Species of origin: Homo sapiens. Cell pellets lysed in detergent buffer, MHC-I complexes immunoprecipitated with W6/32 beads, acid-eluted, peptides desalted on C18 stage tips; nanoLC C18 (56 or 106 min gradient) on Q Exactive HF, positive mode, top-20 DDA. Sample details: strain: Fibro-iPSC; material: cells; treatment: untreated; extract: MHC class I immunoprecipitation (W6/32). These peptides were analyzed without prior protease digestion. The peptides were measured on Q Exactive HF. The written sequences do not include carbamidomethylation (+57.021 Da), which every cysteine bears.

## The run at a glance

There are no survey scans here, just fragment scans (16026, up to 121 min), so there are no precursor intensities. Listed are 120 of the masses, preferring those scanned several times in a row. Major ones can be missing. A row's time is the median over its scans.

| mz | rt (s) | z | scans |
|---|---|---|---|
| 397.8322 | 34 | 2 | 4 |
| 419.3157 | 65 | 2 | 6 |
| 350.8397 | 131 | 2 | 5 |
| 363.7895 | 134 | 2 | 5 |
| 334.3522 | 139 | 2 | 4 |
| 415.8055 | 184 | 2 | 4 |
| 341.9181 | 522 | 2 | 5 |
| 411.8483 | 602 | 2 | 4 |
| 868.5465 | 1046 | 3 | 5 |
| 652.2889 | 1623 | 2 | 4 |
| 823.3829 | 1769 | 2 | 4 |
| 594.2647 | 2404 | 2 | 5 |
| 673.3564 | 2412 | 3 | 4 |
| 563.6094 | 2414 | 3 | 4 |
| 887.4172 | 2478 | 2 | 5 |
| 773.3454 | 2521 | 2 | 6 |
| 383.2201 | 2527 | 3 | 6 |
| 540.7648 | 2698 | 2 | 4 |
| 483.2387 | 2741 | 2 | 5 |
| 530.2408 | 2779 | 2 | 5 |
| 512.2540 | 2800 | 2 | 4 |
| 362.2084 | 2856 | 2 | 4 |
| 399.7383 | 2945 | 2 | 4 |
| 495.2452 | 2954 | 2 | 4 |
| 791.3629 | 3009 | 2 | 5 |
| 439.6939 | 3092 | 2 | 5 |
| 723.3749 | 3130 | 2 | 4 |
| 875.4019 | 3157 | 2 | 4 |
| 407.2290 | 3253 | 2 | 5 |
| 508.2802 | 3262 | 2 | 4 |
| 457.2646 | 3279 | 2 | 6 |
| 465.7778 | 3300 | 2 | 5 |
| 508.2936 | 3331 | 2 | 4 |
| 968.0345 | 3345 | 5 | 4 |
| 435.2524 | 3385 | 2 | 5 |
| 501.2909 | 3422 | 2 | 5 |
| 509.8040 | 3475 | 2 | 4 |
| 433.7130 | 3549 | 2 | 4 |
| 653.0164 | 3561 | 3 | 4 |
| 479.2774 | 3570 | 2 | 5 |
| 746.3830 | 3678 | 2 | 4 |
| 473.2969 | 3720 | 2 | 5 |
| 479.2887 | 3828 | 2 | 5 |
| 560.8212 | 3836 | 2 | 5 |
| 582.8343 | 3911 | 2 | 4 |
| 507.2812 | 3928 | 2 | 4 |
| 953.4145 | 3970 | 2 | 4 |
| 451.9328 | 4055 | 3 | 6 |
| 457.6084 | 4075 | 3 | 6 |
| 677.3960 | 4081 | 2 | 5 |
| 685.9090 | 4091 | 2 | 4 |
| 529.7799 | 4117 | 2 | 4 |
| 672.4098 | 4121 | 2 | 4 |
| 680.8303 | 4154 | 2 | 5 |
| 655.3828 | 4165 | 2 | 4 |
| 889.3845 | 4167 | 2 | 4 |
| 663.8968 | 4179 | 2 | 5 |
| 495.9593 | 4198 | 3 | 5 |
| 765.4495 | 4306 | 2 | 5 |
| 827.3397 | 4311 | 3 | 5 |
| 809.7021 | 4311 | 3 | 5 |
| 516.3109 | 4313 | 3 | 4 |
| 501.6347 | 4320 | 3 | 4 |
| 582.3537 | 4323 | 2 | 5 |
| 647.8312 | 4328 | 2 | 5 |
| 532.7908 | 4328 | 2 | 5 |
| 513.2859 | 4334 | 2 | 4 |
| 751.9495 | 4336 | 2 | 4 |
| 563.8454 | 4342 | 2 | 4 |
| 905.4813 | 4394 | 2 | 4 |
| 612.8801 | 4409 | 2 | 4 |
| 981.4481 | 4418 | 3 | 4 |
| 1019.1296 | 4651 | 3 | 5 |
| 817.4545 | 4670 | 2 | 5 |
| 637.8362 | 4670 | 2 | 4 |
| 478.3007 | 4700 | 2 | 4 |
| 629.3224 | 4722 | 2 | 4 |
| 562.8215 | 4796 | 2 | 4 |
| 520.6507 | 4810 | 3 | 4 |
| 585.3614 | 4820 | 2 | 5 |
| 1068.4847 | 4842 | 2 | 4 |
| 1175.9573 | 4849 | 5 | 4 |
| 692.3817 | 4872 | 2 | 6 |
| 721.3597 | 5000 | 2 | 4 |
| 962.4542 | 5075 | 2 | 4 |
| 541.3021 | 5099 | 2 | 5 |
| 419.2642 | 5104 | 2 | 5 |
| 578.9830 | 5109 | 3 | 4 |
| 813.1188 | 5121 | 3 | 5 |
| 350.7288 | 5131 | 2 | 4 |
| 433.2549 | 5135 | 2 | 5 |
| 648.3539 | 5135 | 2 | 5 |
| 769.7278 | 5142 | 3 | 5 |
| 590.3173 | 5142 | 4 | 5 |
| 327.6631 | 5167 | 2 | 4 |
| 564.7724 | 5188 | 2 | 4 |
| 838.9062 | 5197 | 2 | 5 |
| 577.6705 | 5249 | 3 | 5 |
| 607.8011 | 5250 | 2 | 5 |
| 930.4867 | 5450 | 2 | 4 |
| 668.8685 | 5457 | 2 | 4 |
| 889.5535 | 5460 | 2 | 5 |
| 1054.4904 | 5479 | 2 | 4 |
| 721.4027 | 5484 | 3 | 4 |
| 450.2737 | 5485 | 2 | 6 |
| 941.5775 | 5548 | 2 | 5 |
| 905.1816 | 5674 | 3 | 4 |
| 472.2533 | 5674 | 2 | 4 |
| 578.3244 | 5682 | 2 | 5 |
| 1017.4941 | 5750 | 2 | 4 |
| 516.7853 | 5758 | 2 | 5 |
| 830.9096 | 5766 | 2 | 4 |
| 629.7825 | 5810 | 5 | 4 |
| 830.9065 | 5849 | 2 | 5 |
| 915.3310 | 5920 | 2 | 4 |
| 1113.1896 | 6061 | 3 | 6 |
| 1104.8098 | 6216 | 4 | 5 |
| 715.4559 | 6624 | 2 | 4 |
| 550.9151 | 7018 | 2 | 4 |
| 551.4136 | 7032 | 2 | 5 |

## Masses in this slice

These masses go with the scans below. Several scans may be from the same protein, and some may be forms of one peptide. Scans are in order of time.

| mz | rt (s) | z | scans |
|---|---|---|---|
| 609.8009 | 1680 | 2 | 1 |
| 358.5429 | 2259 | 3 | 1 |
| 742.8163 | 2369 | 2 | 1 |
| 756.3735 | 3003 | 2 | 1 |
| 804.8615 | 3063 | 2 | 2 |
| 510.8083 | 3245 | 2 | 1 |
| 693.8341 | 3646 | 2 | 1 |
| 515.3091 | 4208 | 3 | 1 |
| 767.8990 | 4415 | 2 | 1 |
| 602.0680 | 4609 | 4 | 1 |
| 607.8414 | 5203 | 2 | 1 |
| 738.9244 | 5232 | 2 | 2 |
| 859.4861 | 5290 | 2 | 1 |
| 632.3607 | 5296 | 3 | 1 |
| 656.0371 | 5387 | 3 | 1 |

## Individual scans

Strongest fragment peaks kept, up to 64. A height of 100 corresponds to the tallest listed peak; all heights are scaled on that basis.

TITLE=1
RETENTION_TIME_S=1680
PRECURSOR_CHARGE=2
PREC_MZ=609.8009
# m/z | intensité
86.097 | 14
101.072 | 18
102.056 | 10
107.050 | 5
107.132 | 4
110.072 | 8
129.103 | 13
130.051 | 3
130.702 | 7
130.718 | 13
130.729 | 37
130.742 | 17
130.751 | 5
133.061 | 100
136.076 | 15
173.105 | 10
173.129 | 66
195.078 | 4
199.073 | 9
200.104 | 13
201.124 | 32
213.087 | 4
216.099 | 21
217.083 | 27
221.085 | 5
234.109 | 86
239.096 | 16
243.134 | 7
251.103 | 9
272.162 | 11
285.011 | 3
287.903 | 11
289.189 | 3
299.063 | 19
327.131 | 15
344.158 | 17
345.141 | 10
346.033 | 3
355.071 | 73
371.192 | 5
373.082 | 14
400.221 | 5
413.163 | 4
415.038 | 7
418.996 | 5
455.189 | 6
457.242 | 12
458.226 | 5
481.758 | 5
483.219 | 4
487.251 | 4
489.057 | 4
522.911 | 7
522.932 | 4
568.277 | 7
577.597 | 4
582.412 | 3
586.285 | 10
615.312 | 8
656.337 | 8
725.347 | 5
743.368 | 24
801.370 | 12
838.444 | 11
Top candidate: TVAQSQQLETN, 99%
From: Replication factor C subunit 3 (RFC3, P40938)
Annotated peaks: [(133.061, "y1"), (234.109, "y2"), (173.129, "a2"), (201.124, "b2"), (217.083, "y2-NH3"), (743.368, "b7"), (216.099, "y2-H2O"), (101.072, "imm(Q)"), (344.158, "int(QSQ)"), (86.097, "imm(L/I)"), (200.104, "int(AQ)"), (457.242, "int(SQQL)"), (801.370, "y7-H2O"), (838.444, "b8-H2O"), (272.162, "b3"), (102.056, "imm(E)"), (345.141, "y3-H2O"), (586.285, "y5-H2O"), (615.312, "b6"), (243.134, "int(LE)"), (371.192, "int(QLE)"), (400.221, "b4"), (458.226, "y4-H2O"), (487.251, "b5")]

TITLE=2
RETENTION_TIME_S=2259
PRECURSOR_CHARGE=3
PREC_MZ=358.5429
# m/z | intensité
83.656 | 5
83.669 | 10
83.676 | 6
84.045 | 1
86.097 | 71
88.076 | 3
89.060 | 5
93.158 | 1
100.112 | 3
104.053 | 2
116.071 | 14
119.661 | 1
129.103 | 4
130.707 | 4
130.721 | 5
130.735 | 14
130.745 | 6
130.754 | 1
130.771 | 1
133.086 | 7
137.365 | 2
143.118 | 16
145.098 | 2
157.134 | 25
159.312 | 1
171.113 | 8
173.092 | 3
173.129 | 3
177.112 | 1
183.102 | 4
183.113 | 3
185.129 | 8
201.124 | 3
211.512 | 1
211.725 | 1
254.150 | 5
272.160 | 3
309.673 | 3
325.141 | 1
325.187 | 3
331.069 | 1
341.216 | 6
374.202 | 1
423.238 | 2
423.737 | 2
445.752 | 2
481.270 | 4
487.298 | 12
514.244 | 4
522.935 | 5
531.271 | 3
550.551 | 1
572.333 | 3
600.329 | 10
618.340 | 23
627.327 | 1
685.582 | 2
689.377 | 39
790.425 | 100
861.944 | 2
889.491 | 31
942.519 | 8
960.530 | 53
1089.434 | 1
Top candidate: LAVTAMKSRP, 98%
From: HIG1 domain family member 2A, mitochondrial (HIGD2A, Q9BW72)
Annotated peaks: [(790.425, "y7"), (86.097, "imm(L/I)"), (960.530, "y9"), (689.377, "y6"), (889.491, "y8"), (157.134, "a2"), (618.340, "y5"), (143.118, "int(AV-CO)"), (116.071, "y1"), (487.298, "y4"), (600.329, "y5-H2O"), (185.129, "b2"), (942.519, "y9-H2O"), (171.113, "int(AV)"), (254.150, "int(AVT-H2O)"), (201.124, "int(VT)"), (173.092, "int(TA)"), (173.129, "int(VT-CO)"), (309.673, "y5++"), (272.160, "int(AVT)"), (183.113, "int(VT-H2O)"), (145.098, "int(TA-CO)"), (104.053, "imm(M)")]

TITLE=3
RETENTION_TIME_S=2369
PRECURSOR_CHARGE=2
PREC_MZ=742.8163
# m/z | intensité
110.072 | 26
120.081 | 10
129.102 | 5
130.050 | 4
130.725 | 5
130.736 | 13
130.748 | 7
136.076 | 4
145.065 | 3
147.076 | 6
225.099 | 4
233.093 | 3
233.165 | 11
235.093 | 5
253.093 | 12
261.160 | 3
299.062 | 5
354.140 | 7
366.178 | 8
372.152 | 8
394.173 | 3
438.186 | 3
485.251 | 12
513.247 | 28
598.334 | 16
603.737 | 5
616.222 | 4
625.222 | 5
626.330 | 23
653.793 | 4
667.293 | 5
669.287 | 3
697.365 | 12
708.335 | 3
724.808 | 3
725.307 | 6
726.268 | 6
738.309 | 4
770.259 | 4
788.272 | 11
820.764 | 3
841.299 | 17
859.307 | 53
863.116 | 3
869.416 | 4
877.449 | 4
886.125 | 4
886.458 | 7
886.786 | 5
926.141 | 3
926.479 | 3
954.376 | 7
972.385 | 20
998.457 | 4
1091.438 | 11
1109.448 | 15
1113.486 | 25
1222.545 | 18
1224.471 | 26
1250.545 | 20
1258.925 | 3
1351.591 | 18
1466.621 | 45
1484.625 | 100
Top candidate: FIDHIAGDEDHTD, 99%
From: Importin subunit beta-1 (KPNB1, Q14974)
Annotated peaks: [(1484.625, "precursor"), (859.307, "y8"), (513.247, "b4"), (1224.471, "y11"), (110.072, "imm(H)"), (1113.486, "b10"), (626.330, "b5"), (1250.545, "b11"), (972.385, "y9"), (1351.591, "b12"), (1222.545, "a11"), (841.299, "y8-H2O"), (598.334, "a5"), (1109.448, "y10"), (697.365, "b6"), (485.251, "a4"), (253.093, "int(DH)"), (788.272, "y7"), (233.165, "a2"), (1091.438, "y10-H2O"), (120.081, "imm(F)"), (372.152, "y3"), (366.178, "int(IDH)"), (954.376, "y9-H2O"), (354.140, "y3-H2O"), (603.737, "y11-H2O++"), (235.093, "y2"), (667.293, "b12-H2O++"), (998.457, "b9"), (616.222, "y5"), (869.416, "b8"), (225.099, "int(DH-CO)"), (770.259, "y7-H2O"), (261.160, "b2"), (669.287, "y12++")]

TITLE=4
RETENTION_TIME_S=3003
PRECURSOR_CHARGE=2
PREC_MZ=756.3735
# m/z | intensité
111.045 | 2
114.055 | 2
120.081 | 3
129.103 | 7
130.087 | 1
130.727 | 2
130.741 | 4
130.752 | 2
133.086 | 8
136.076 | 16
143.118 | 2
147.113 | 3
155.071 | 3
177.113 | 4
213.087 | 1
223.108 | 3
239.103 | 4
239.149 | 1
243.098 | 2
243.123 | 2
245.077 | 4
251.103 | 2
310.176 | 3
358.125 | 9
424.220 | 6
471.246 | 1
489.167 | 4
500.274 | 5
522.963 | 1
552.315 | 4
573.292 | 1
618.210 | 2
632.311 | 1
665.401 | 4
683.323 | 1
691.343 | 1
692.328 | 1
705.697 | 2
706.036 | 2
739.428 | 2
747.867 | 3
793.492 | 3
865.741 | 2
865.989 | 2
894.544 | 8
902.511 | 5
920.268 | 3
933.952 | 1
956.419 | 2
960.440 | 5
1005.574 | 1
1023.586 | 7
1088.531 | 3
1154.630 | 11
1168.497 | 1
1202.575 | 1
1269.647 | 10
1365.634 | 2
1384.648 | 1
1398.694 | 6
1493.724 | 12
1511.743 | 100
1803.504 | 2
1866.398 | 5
Top candidate: [Acetyl]-AEDMETKIKNYK, 99%
From: Cytochrome c oxidase subunit 6B1 (COX6B1, P14854)
Annotated peaks: [(1511.743, "precursor"), (136.076, "imm(Y)"), (1154.630, "y9"), (1269.647, "y10"), (358.125, "b3"), (894.544, "y7"), (129.103, "y1-H2O"), (1023.586, "y8"), (1398.694, "y11"), (424.220, "y3"), (960.440, "b8"), (489.167, "b4"), (552.315, "y4"), (665.401, "y5"), (793.492, "y6"), (747.867, "precursor-NH3++"), (310.176, "y2"), (147.113, "y1"), (1088.531, "b9"), (1365.634, "b11"), (114.055, "b1"), (243.098, "b2"), (618.210, "b5"), (1005.574, "y8-H2O"), (1202.575, "b10"), (130.087, "y1-NH3"), (691.343, "y11-NH3++"), (683.323, "b11++")]

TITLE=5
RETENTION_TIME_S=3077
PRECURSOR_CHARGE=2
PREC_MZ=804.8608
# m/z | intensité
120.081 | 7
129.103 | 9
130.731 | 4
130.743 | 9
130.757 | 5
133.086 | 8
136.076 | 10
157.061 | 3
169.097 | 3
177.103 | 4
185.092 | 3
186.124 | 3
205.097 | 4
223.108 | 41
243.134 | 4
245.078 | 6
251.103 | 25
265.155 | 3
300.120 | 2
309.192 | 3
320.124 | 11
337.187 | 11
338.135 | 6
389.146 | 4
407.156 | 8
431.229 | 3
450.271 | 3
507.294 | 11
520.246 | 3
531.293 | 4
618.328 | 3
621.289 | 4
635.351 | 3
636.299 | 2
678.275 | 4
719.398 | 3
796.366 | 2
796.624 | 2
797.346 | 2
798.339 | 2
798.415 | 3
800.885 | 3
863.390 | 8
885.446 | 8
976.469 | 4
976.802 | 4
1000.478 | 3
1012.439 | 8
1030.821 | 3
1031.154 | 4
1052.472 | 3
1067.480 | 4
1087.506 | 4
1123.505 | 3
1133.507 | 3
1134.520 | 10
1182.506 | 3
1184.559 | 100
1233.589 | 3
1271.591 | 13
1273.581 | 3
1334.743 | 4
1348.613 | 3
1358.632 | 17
Top candidate: SYSSPSDSYQGKGFV, 99%
From: Nectin-2 (NECTIN2, Q92692)
Annotated peaks: [(1184.559, "y11"), (223.108, "a2"), (251.103, "b2"), (1358.632, "y13"), (1271.591, "y12"), (320.124, "b3-H2O"), (507.294, "y5"), (136.076, "imm(Y)"), (885.446, "y8"), (407.156, "b4-H2O"), (120.081, "imm(F)"), (338.135, "b3"), (1087.506, "y10"), (177.103, "int(GF-CO)"), (678.275, "int(PSDSYQ)"), (205.097, "int(GF)"), (798.415, "y7"), (618.328, "y6-NH3"), (635.351, "y6"), (185.092, "int(SP)"), (265.155, "y2"), (1000.478, "y9"), (186.124, "int(GK)"), (450.271, "y4"), (636.299, "y12++"), (300.120, "int(PSD)")]

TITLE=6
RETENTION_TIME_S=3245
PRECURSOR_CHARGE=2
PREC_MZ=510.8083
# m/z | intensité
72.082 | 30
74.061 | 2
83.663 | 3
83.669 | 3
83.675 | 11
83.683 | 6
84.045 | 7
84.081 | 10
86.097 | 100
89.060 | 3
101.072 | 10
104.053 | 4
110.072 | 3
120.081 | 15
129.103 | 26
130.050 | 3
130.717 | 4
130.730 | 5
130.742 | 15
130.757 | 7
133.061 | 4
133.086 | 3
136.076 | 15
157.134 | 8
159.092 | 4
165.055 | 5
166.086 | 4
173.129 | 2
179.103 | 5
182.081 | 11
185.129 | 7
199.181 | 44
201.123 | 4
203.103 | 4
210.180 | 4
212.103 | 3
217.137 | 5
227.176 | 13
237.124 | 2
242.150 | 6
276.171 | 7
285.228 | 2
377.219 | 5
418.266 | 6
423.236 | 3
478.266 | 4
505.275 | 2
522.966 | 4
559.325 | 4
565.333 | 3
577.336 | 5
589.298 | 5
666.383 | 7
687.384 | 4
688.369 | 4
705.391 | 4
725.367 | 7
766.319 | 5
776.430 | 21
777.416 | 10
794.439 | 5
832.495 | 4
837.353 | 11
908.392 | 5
Top candidate: ILQTFKTVA, 99%
From: Programmed cell death protein 10 (PDCD10, Q9BUL8)
Annotated peaks: [(86.097, "imm(L/I)"), (199.181, "a2"), (72.082, "imm(V)"), (776.430, "y7-H2O"), (120.081, "imm(F)"), (227.176, "b2"), (101.072, "imm(Q)"), (777.416, "y7-NH3"), (84.081, "imm(K-NH3)"), (666.383, "y6"), (276.171, "int(FK)"), (84.045, "imm(Q-NH3)"), (418.266, "y4"), (242.150, "int(LQ)"), (377.219, "int(TFK)"), (794.439, "y7"), (201.123, "y4-NH3++"), (832.495, "b7"), (478.266, "int(TFKT)"), (565.333, "y5"), (505.275, "int(QTFK)"), (74.061, "imm(T)")]

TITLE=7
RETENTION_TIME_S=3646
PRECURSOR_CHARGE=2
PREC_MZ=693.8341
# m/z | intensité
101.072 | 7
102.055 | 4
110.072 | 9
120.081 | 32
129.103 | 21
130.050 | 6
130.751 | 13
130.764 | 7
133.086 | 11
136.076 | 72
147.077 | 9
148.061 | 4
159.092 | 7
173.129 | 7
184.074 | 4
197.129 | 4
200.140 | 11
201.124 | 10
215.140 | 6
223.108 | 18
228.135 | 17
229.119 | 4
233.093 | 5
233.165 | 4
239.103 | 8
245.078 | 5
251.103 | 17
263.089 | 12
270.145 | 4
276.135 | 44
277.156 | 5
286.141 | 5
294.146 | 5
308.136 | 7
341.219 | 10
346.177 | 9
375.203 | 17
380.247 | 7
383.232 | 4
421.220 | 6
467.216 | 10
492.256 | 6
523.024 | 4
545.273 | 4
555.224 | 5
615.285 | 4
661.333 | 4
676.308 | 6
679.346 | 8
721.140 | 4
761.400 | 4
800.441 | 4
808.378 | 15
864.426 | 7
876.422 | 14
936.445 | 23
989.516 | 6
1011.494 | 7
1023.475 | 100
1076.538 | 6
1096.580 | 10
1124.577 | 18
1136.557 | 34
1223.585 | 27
Top candidate: YSISQERFLDE, 99%
From: Cytochrome c oxidase assembly factor 3 homolog, mitochondrial (COA3, Q9Y2R0)
Annotated peaks: [(1023.475, "y8"), (136.076, "imm(Y)"), (1136.557, "y9"), (120.081, "imm(F)"), (1223.585, "y10"), (936.445, "y7"), (223.108, "a2"), (1124.577, "b9"), (251.103, "b2"), (808.378, "y6"), (263.089, "y2"), (201.124, "int(SI)"), (1096.580, "a9"), (346.177, "b3-H2O"), (679.346, "y5"), (173.129, "int(SI-CO)"), (864.426, "b7"), (101.072, "imm(Q)"), (1011.494, "b8"), (130.050, "y1-H2O"), (245.078, "y2-H2O"), (233.093, "b2-H2O"), (661.333, "y5-H2O"), (148.061, "y1"), (102.055, "imm(E)"), (229.119, "int(LD)")]

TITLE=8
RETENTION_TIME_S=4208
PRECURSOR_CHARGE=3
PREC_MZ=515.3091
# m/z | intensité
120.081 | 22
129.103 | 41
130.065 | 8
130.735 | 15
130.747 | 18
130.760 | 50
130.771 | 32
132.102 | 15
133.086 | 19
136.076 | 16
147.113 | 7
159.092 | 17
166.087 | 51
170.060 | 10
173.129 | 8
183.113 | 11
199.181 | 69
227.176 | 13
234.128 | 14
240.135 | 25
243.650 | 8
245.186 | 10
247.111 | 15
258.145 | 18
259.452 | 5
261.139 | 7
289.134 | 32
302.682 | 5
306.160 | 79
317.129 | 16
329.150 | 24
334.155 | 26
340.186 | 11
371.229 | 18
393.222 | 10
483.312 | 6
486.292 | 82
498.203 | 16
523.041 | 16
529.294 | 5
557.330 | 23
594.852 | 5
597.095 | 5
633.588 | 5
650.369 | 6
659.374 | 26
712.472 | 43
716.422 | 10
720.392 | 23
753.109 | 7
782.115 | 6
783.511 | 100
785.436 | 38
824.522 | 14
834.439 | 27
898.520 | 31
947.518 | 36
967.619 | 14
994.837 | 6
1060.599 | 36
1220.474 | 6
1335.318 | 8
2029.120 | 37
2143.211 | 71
Top candidate: LIEKLLNYAPLEK, 99%
From: DNA-directed RNA polymerases I, II, and III subunit RPABC5 (POLR2L, P62875)
Annotated peaks: [(486.292, "y4"), (199.181, "a2"), (129.103, "y1-H2O"), (1060.599, "y9"), (947.518, "y8"), (834.439, "y7"), (659.374, "y11++"), (557.330, "y5"), (720.392, "y6"), (258.145, "y2-H2O"), (371.229, "y3-H2O"), (136.076, "imm(Y)"), (824.522, "b7"), (227.176, "b2"), (340.186, "int(PLE)"), (243.650, "y4++"), (147.113, "y1"), (650.369, "y11-H2O++"), (594.852, "y10++")]

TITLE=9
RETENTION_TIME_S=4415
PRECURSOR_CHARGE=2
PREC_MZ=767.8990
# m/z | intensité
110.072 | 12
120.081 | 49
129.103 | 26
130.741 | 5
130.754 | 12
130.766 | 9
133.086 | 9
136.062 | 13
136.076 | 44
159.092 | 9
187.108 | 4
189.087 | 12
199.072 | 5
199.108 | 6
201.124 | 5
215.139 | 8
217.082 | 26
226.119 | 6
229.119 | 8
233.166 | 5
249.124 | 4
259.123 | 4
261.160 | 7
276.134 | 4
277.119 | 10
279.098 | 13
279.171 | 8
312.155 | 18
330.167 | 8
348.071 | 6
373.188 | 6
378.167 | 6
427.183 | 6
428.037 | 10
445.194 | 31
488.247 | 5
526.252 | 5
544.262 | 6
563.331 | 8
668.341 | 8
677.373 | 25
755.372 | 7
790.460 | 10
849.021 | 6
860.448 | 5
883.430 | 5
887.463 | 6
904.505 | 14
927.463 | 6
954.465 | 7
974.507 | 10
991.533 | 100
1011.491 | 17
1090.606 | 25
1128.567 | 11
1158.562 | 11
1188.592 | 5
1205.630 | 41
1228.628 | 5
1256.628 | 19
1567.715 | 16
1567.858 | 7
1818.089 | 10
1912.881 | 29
Top candidate: DTIDVSNLNRQFL, 99%
From: SUMO-activating enzyme subunit 2 (UBA2, Q9UBT2) (or a close relative)
Annotated peaks: [(991.533, "y8"), (120.081, "imm(F)"), (1205.630, "y10"), (445.194, "b4"), (217.082, "b2"), (677.373, "y5"), (1090.606, "y9"), (1256.628, "b11"), (312.155, "b3-H2O"), (904.505, "y7"), (189.087, "a2"), (1128.567, "b10"), (790.460, "y6"), (974.507, "y8-NH3"), (279.171, "y2"), (563.331, "y4"), (215.139, "int(TI)"), (330.167, "b3"), (229.119, "int(ID)"), (261.160, "y2-H2O"), (544.262, "b5"), (427.183, "b4-H2O"), (201.124, "int(ID-CO)"), (1188.592, "y10-NH3"), (1228.628, "a11"), (199.072, "b2-H2O"), (526.252, "b5-H2O"), (276.134, "int(QF)"), (187.108, "int(VS)")]

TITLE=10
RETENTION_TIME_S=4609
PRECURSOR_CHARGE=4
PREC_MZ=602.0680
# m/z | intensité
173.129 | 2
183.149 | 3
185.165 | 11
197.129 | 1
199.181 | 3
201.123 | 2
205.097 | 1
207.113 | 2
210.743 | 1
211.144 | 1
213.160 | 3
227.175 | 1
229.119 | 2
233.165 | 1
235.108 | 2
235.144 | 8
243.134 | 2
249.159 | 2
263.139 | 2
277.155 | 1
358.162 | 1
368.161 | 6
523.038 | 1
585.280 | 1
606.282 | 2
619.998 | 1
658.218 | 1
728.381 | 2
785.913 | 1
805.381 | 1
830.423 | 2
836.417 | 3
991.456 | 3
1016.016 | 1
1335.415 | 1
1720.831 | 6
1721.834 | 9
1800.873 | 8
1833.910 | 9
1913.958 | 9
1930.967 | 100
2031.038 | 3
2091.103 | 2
Top candidate: VLYVPSMGFCILVAHGWQKIS, 60%
From: Protein O-mannosyl-transferase TMTC3 (TMTC3, Q6ZXV5), if the peptide is right
Annotated peaks: [(1930.967, "b17"), (185.165, "a2"), (1833.910, "y16"), (1913.958, "y17-NH3"), (235.144, "int(YV-CO)"), (199.181, "int(IL-CO)"), (213.160, "b2"), (201.123, "y2-H2O"), (263.139, "int(YV)"), (249.159, "int(LY-CO)"), (277.155, "int(LY)"), (205.097, "int(GF)"), (227.175, "int(IL)"), (197.129, "int(VP)")]

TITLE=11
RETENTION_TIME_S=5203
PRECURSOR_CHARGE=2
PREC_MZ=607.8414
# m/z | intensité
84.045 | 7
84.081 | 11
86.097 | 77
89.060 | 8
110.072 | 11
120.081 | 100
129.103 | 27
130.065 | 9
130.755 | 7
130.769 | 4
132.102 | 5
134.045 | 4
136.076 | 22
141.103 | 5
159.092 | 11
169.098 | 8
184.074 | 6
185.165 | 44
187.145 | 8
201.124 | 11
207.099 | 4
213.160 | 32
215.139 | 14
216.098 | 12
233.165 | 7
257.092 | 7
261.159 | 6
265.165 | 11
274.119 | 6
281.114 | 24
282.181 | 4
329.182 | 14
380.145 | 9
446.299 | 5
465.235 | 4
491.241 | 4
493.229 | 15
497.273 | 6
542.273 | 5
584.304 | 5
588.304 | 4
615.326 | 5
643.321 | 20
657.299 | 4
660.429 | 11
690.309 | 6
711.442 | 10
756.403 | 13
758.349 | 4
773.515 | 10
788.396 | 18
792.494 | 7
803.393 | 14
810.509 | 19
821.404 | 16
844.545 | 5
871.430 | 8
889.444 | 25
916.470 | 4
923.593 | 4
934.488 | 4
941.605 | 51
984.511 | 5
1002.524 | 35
Top candidate: LVLTGFSHIDL, 99%
From: SUMO-activating enzyme subunit 2 (UBA2, Q9UBT2)
Annotated peaks: [(120.081, "imm(F)"), (86.097, "imm(L/I)"), (185.165, "a2"), (1002.524, "y9"), (213.160, "b2"), (889.444, "y8"), (788.396, "y7"), (215.139, "int(LT)"), (110.072, "imm(H)"), (187.145, "int(LT-CO)"), (871.430, "y8-H2O"), (497.273, "y4"), (984.511, "y9-H2O"), (132.102, "y1"), (584.304, "y5")]

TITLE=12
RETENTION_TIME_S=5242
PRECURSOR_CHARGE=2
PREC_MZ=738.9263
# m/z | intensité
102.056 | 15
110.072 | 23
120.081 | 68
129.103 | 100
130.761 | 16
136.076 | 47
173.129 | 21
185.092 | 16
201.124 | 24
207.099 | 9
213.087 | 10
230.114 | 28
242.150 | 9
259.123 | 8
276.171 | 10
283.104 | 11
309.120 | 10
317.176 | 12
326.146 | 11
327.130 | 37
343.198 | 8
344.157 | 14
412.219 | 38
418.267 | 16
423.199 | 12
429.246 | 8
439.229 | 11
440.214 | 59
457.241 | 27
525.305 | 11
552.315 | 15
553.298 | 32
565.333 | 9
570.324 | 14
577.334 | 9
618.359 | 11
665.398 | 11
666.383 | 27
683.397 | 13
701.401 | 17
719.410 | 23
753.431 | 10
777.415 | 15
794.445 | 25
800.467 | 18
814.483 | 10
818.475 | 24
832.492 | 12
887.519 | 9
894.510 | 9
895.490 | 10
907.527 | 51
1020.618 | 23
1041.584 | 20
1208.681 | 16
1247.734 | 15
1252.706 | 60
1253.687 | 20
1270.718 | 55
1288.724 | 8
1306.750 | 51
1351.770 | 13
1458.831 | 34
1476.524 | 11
Compared with scan 6, this peptide measures about 456.24 Da heavier. Shared peaks include that scan's y4, y5, y6 and y7. Shifted by that mass: that scan's b7 to 1288.724 (b11 here).
Top candidate: QTNLILQTFKTVA, 99%
From: Programmed cell death protein 10 (PDCD10, Q9BUL8)
Annotated peaks: [(120.081, "imm(F)"), (440.214, "b4-NH3"), (1270.718, "b11-H2O"), (907.527, "y8"), (327.130, "b3-NH3"), (553.298, "b5-NH3"), (230.114, "b2"), (457.241, "b4"), (666.383, "y6"), (794.445, "y7"), (201.124, "int(TV)"), (1020.618, "y9"), (173.129, "int(TV-CO)"), (1041.584, "b9-H2O"), (418.267, "y4"), (777.415, "y7-NH3"), (552.315, "b5-H2O"), (1247.734, "y11"), (570.324, "b5"), (344.157, "b3"), (439.229, "b4-H2O"), (665.398, "b6-H2O"), (326.146, "b3-H2O"), (276.171, "int(FK)"), (213.087, "b2-NH3"), (895.490, "b8-NH3"), (242.150, "int(LQ)"), (565.333, "y5"), (894.510, "b8-H2O"), (343.198, "int(LQT)"), (429.246, "a4"), (1288.724, "b11")]

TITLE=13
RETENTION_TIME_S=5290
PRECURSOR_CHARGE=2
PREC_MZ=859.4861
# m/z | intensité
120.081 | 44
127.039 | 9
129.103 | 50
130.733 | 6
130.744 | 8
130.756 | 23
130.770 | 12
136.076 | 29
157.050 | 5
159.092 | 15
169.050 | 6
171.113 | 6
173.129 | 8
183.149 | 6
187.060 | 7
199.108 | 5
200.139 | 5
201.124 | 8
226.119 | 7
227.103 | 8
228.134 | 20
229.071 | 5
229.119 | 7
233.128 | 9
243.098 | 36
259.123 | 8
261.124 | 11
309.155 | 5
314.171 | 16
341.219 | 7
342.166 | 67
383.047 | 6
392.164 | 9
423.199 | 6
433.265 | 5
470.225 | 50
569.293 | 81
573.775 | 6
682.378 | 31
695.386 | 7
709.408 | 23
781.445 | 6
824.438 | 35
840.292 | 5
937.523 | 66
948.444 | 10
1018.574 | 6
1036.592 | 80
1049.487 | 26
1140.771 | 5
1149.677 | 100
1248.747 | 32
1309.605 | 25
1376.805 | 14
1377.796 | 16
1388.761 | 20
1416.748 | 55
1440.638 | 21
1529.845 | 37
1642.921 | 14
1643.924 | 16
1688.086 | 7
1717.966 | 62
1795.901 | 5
Top candidate: [Acetyl]-AEVQVLVLDGRGHLLG, 99%
From: Large ribosomal subunit protein uL13 (RPL13A, P40429)
Annotated peaks: [(1149.677, "y11"), (569.293, "b5"), (1036.592, "y10"), (342.166, "b3"), (937.523, "y9"), (1717.966, "precursor"), (1416.748, "b13"), (470.225, "b4"), (1529.845, "b14"), (243.098, "b2"), (824.438, "y8"), (1248.747, "y12"), (682.378, "b6"), (709.408, "y7"), (228.134, "int(VQ)"), (1388.761, "a13"), (314.171, "a3"), (1643.924, "b15 isotope"), (1376.805, "y13"), (1642.921, "b15"), (201.124, "int(EV-CO)"), (229.119, "int(EV)"), (341.219, "int(QVL)"), (1018.574, "y10-H2O"), (171.113, "y2-H2O"), (781.445, "b7"), (200.139, "int(VQ-CO)")]

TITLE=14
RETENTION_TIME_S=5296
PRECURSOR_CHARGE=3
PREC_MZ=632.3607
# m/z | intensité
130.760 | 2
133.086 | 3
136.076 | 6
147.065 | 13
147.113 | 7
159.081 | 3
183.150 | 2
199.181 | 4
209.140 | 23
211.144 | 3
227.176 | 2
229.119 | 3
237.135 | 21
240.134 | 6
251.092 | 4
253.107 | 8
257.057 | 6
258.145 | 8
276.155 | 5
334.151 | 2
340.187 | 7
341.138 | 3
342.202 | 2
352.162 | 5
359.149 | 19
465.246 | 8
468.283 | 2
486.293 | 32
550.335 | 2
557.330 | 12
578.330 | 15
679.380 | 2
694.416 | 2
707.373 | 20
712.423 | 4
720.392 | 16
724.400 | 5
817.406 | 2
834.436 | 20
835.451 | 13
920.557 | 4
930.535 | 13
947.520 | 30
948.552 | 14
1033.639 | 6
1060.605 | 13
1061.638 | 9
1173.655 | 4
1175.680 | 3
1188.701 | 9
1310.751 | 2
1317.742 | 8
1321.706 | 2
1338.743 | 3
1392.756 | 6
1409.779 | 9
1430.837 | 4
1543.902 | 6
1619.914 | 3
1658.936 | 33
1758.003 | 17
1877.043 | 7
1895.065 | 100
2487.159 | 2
Against scan 8, this peptide measures about 351.15 Da heavier. The peaks in common include that scan's y1, y4, y5, y6, y7, y8 and y9. Shifted by that mass: scan 8's b2 to 578.330 (b5 here), b7 to 1175.680 (b10 here).
Top candidate: HVDLIEKLLNYAPLEK, 99%
From: DNA-directed RNA polymerases I, II, and III subunit RPABC5 (POLR2L, P62875)
Annotated peaks: [(1895.065, "precursor"), (1658.936, "y14"), (486.293, "y4"), (947.520, "y8"), (209.140, "a2"), (237.135, "b2"), (834.436, "y7"), (707.373, "b6"), (1758.003, "y15"), (720.392, "y6"), (578.330, "b5"), (948.552, "b8"), (930.535, "b8-H2O"), (1060.605, "y9"), (557.330, "y5"), (1409.779, "b12"), (1188.701, "y10"), (1061.638, "b9"), (465.246, "b4"), (258.145, "y2-H2O"), (1317.742, "y11"), (147.113, "y1"), (340.187, "int(PLE)"), (136.076, "imm(Y)"), (1392.756, "b12-NH3"), (1033.639, "a9"), (1543.902, "y13"), (276.155, "y2"), (352.162, "b3"), (1430.837, "y12"), (920.557, "a8"), (199.181, "int(LI-CO)"), (1338.743, "b11"), (229.119, "int(DL)"), (211.144, "int(PL)"), (1619.914, "b14"), (1175.680, "b10"), (183.150, "int(PL-CO)"), (1310.751, "a11"), (679.380, "a6"), (227.176, "int(LI)"), (468.283, "y4-H2O"), (342.202, "int(DLI)"), (550.335, "a5"), (1321.706, "b11-NH3"), (817.406, "y7-NH3"), (334.151, "b3-H2O")]

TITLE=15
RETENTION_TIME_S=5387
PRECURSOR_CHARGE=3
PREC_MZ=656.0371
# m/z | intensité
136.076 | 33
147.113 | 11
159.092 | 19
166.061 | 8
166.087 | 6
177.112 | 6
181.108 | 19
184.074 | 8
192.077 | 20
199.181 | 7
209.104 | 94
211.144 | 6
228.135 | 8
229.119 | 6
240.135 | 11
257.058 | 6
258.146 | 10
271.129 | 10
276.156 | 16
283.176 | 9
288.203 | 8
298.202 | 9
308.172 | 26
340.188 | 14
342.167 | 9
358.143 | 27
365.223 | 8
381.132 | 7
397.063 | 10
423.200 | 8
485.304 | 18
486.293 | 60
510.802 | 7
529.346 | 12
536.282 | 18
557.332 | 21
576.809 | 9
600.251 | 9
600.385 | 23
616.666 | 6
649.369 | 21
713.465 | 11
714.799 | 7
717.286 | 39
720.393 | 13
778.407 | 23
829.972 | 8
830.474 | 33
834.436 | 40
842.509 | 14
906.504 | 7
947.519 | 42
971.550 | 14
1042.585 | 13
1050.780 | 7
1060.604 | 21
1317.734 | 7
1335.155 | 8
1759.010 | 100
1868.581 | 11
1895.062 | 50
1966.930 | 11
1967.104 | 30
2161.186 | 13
Relative to scan 14, the neutral mass is about 71.03 Da heavier. Recurring here: scan 14's y2, y4, y5, y6, y7, y8, y9 and y11. Shifted by that mass: that scan's b2 to 308.172 (b3 here), b3 to 423.200 (b4 here), b4 to 536.282 (b5 here), b5 to 649.369 (b6 here), b6 to 778.407 (b7 here).
Top candidate: AHVDLIEKLLNYAPLEK, 99%
From: DNA-directed RNA polymerases I, II, and III subunit RPABC5 (POLR2L, P62875)
Annotated peaks: [(209.104, "b2"), (486.293, "y4"), (1895.062, "y16"), (947.519, "y8"), (834.436, "y7"), (136.076, "imm(Y)"), (308.172, "b3"), (778.407, "b7"), (557.332, "y5"), (649.369, "b6"), (1060.604, "y9"), (181.108, "a2"), (536.282, "b5"), (276.156, "y2"), (340.188, "int(PLE)"), (1042.585, "y9-H2O"), (720.393, "y6"), (147.113, "y1"), (258.146, "y2-H2O"), (829.972, "y14++"), (228.135, "int(LN)"), (423.200, "b4"), (1317.734, "y11"), (906.504, "b8"), (211.144, "int(PL)"), (229.119, "int(DL)")]

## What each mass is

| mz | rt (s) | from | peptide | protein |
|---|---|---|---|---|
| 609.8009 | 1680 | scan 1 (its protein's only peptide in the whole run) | TVAQSQQLETN | RFC3 (rests on one peptide) |
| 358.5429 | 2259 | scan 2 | LAVTAMKSRP | HIGD2A |
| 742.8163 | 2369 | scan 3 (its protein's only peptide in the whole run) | FIDHIAGDEDHTD | KPNB1 (rests on one peptide) |
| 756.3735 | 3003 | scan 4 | [Acetyl]-AEDMETKIKNYK | COX6B1 |
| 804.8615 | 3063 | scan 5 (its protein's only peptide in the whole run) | SYSSPSDSYQGKGFV | NECTIN2 (rests on one peptide) |
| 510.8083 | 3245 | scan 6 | ILQTFKTVA | PDCD10 |
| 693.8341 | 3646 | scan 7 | YSISQERFLDE | COA3 |
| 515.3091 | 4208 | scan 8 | LIEKLLNYAPLEK | POLR2L |
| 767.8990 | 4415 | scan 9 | DTIDVSNLNRQFL | UBA2 (or a close relative) |
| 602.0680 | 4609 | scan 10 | VLYVPSMGFCILVAHGWQKIS (uncertain) | TMTC3, if the peptide is right |
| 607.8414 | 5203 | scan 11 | LVLTGFSHIDL | UBA2 |
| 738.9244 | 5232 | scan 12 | QTNLILQTFKTVA | PDCD10 |
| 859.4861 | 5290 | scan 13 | [Acetyl]-AEVQVLVLDGRGHLLG | RPL13A |
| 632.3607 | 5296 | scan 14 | HVDLIEKLLNYAPLEK | POLR2L |
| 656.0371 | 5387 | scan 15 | AHVDLIEKLLNYAPLEK | POLR2L |

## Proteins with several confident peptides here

- Scans 6 and 12: 2 peptides of Programmed cell death protein 10 (PDCD10, Q9BUL8). These scans cover residues 200-212 of its 212 residues.
- Scans 8, 14 and 15: 3 peptides of DNA-directed RNA polymerases I, II, and III subunit RPABC5 (POLR2L, P62875). These scans cover residues 51-67 of its 67 residues.
- Scans 9 and 11: 2 peptides of SUMO-activating enzyme subunit 2 (UBA2, Q9UBT2). These scans cover residues 36-46 and 50-62 of its 640 residues. 1 of the peptides could also come from a close relative.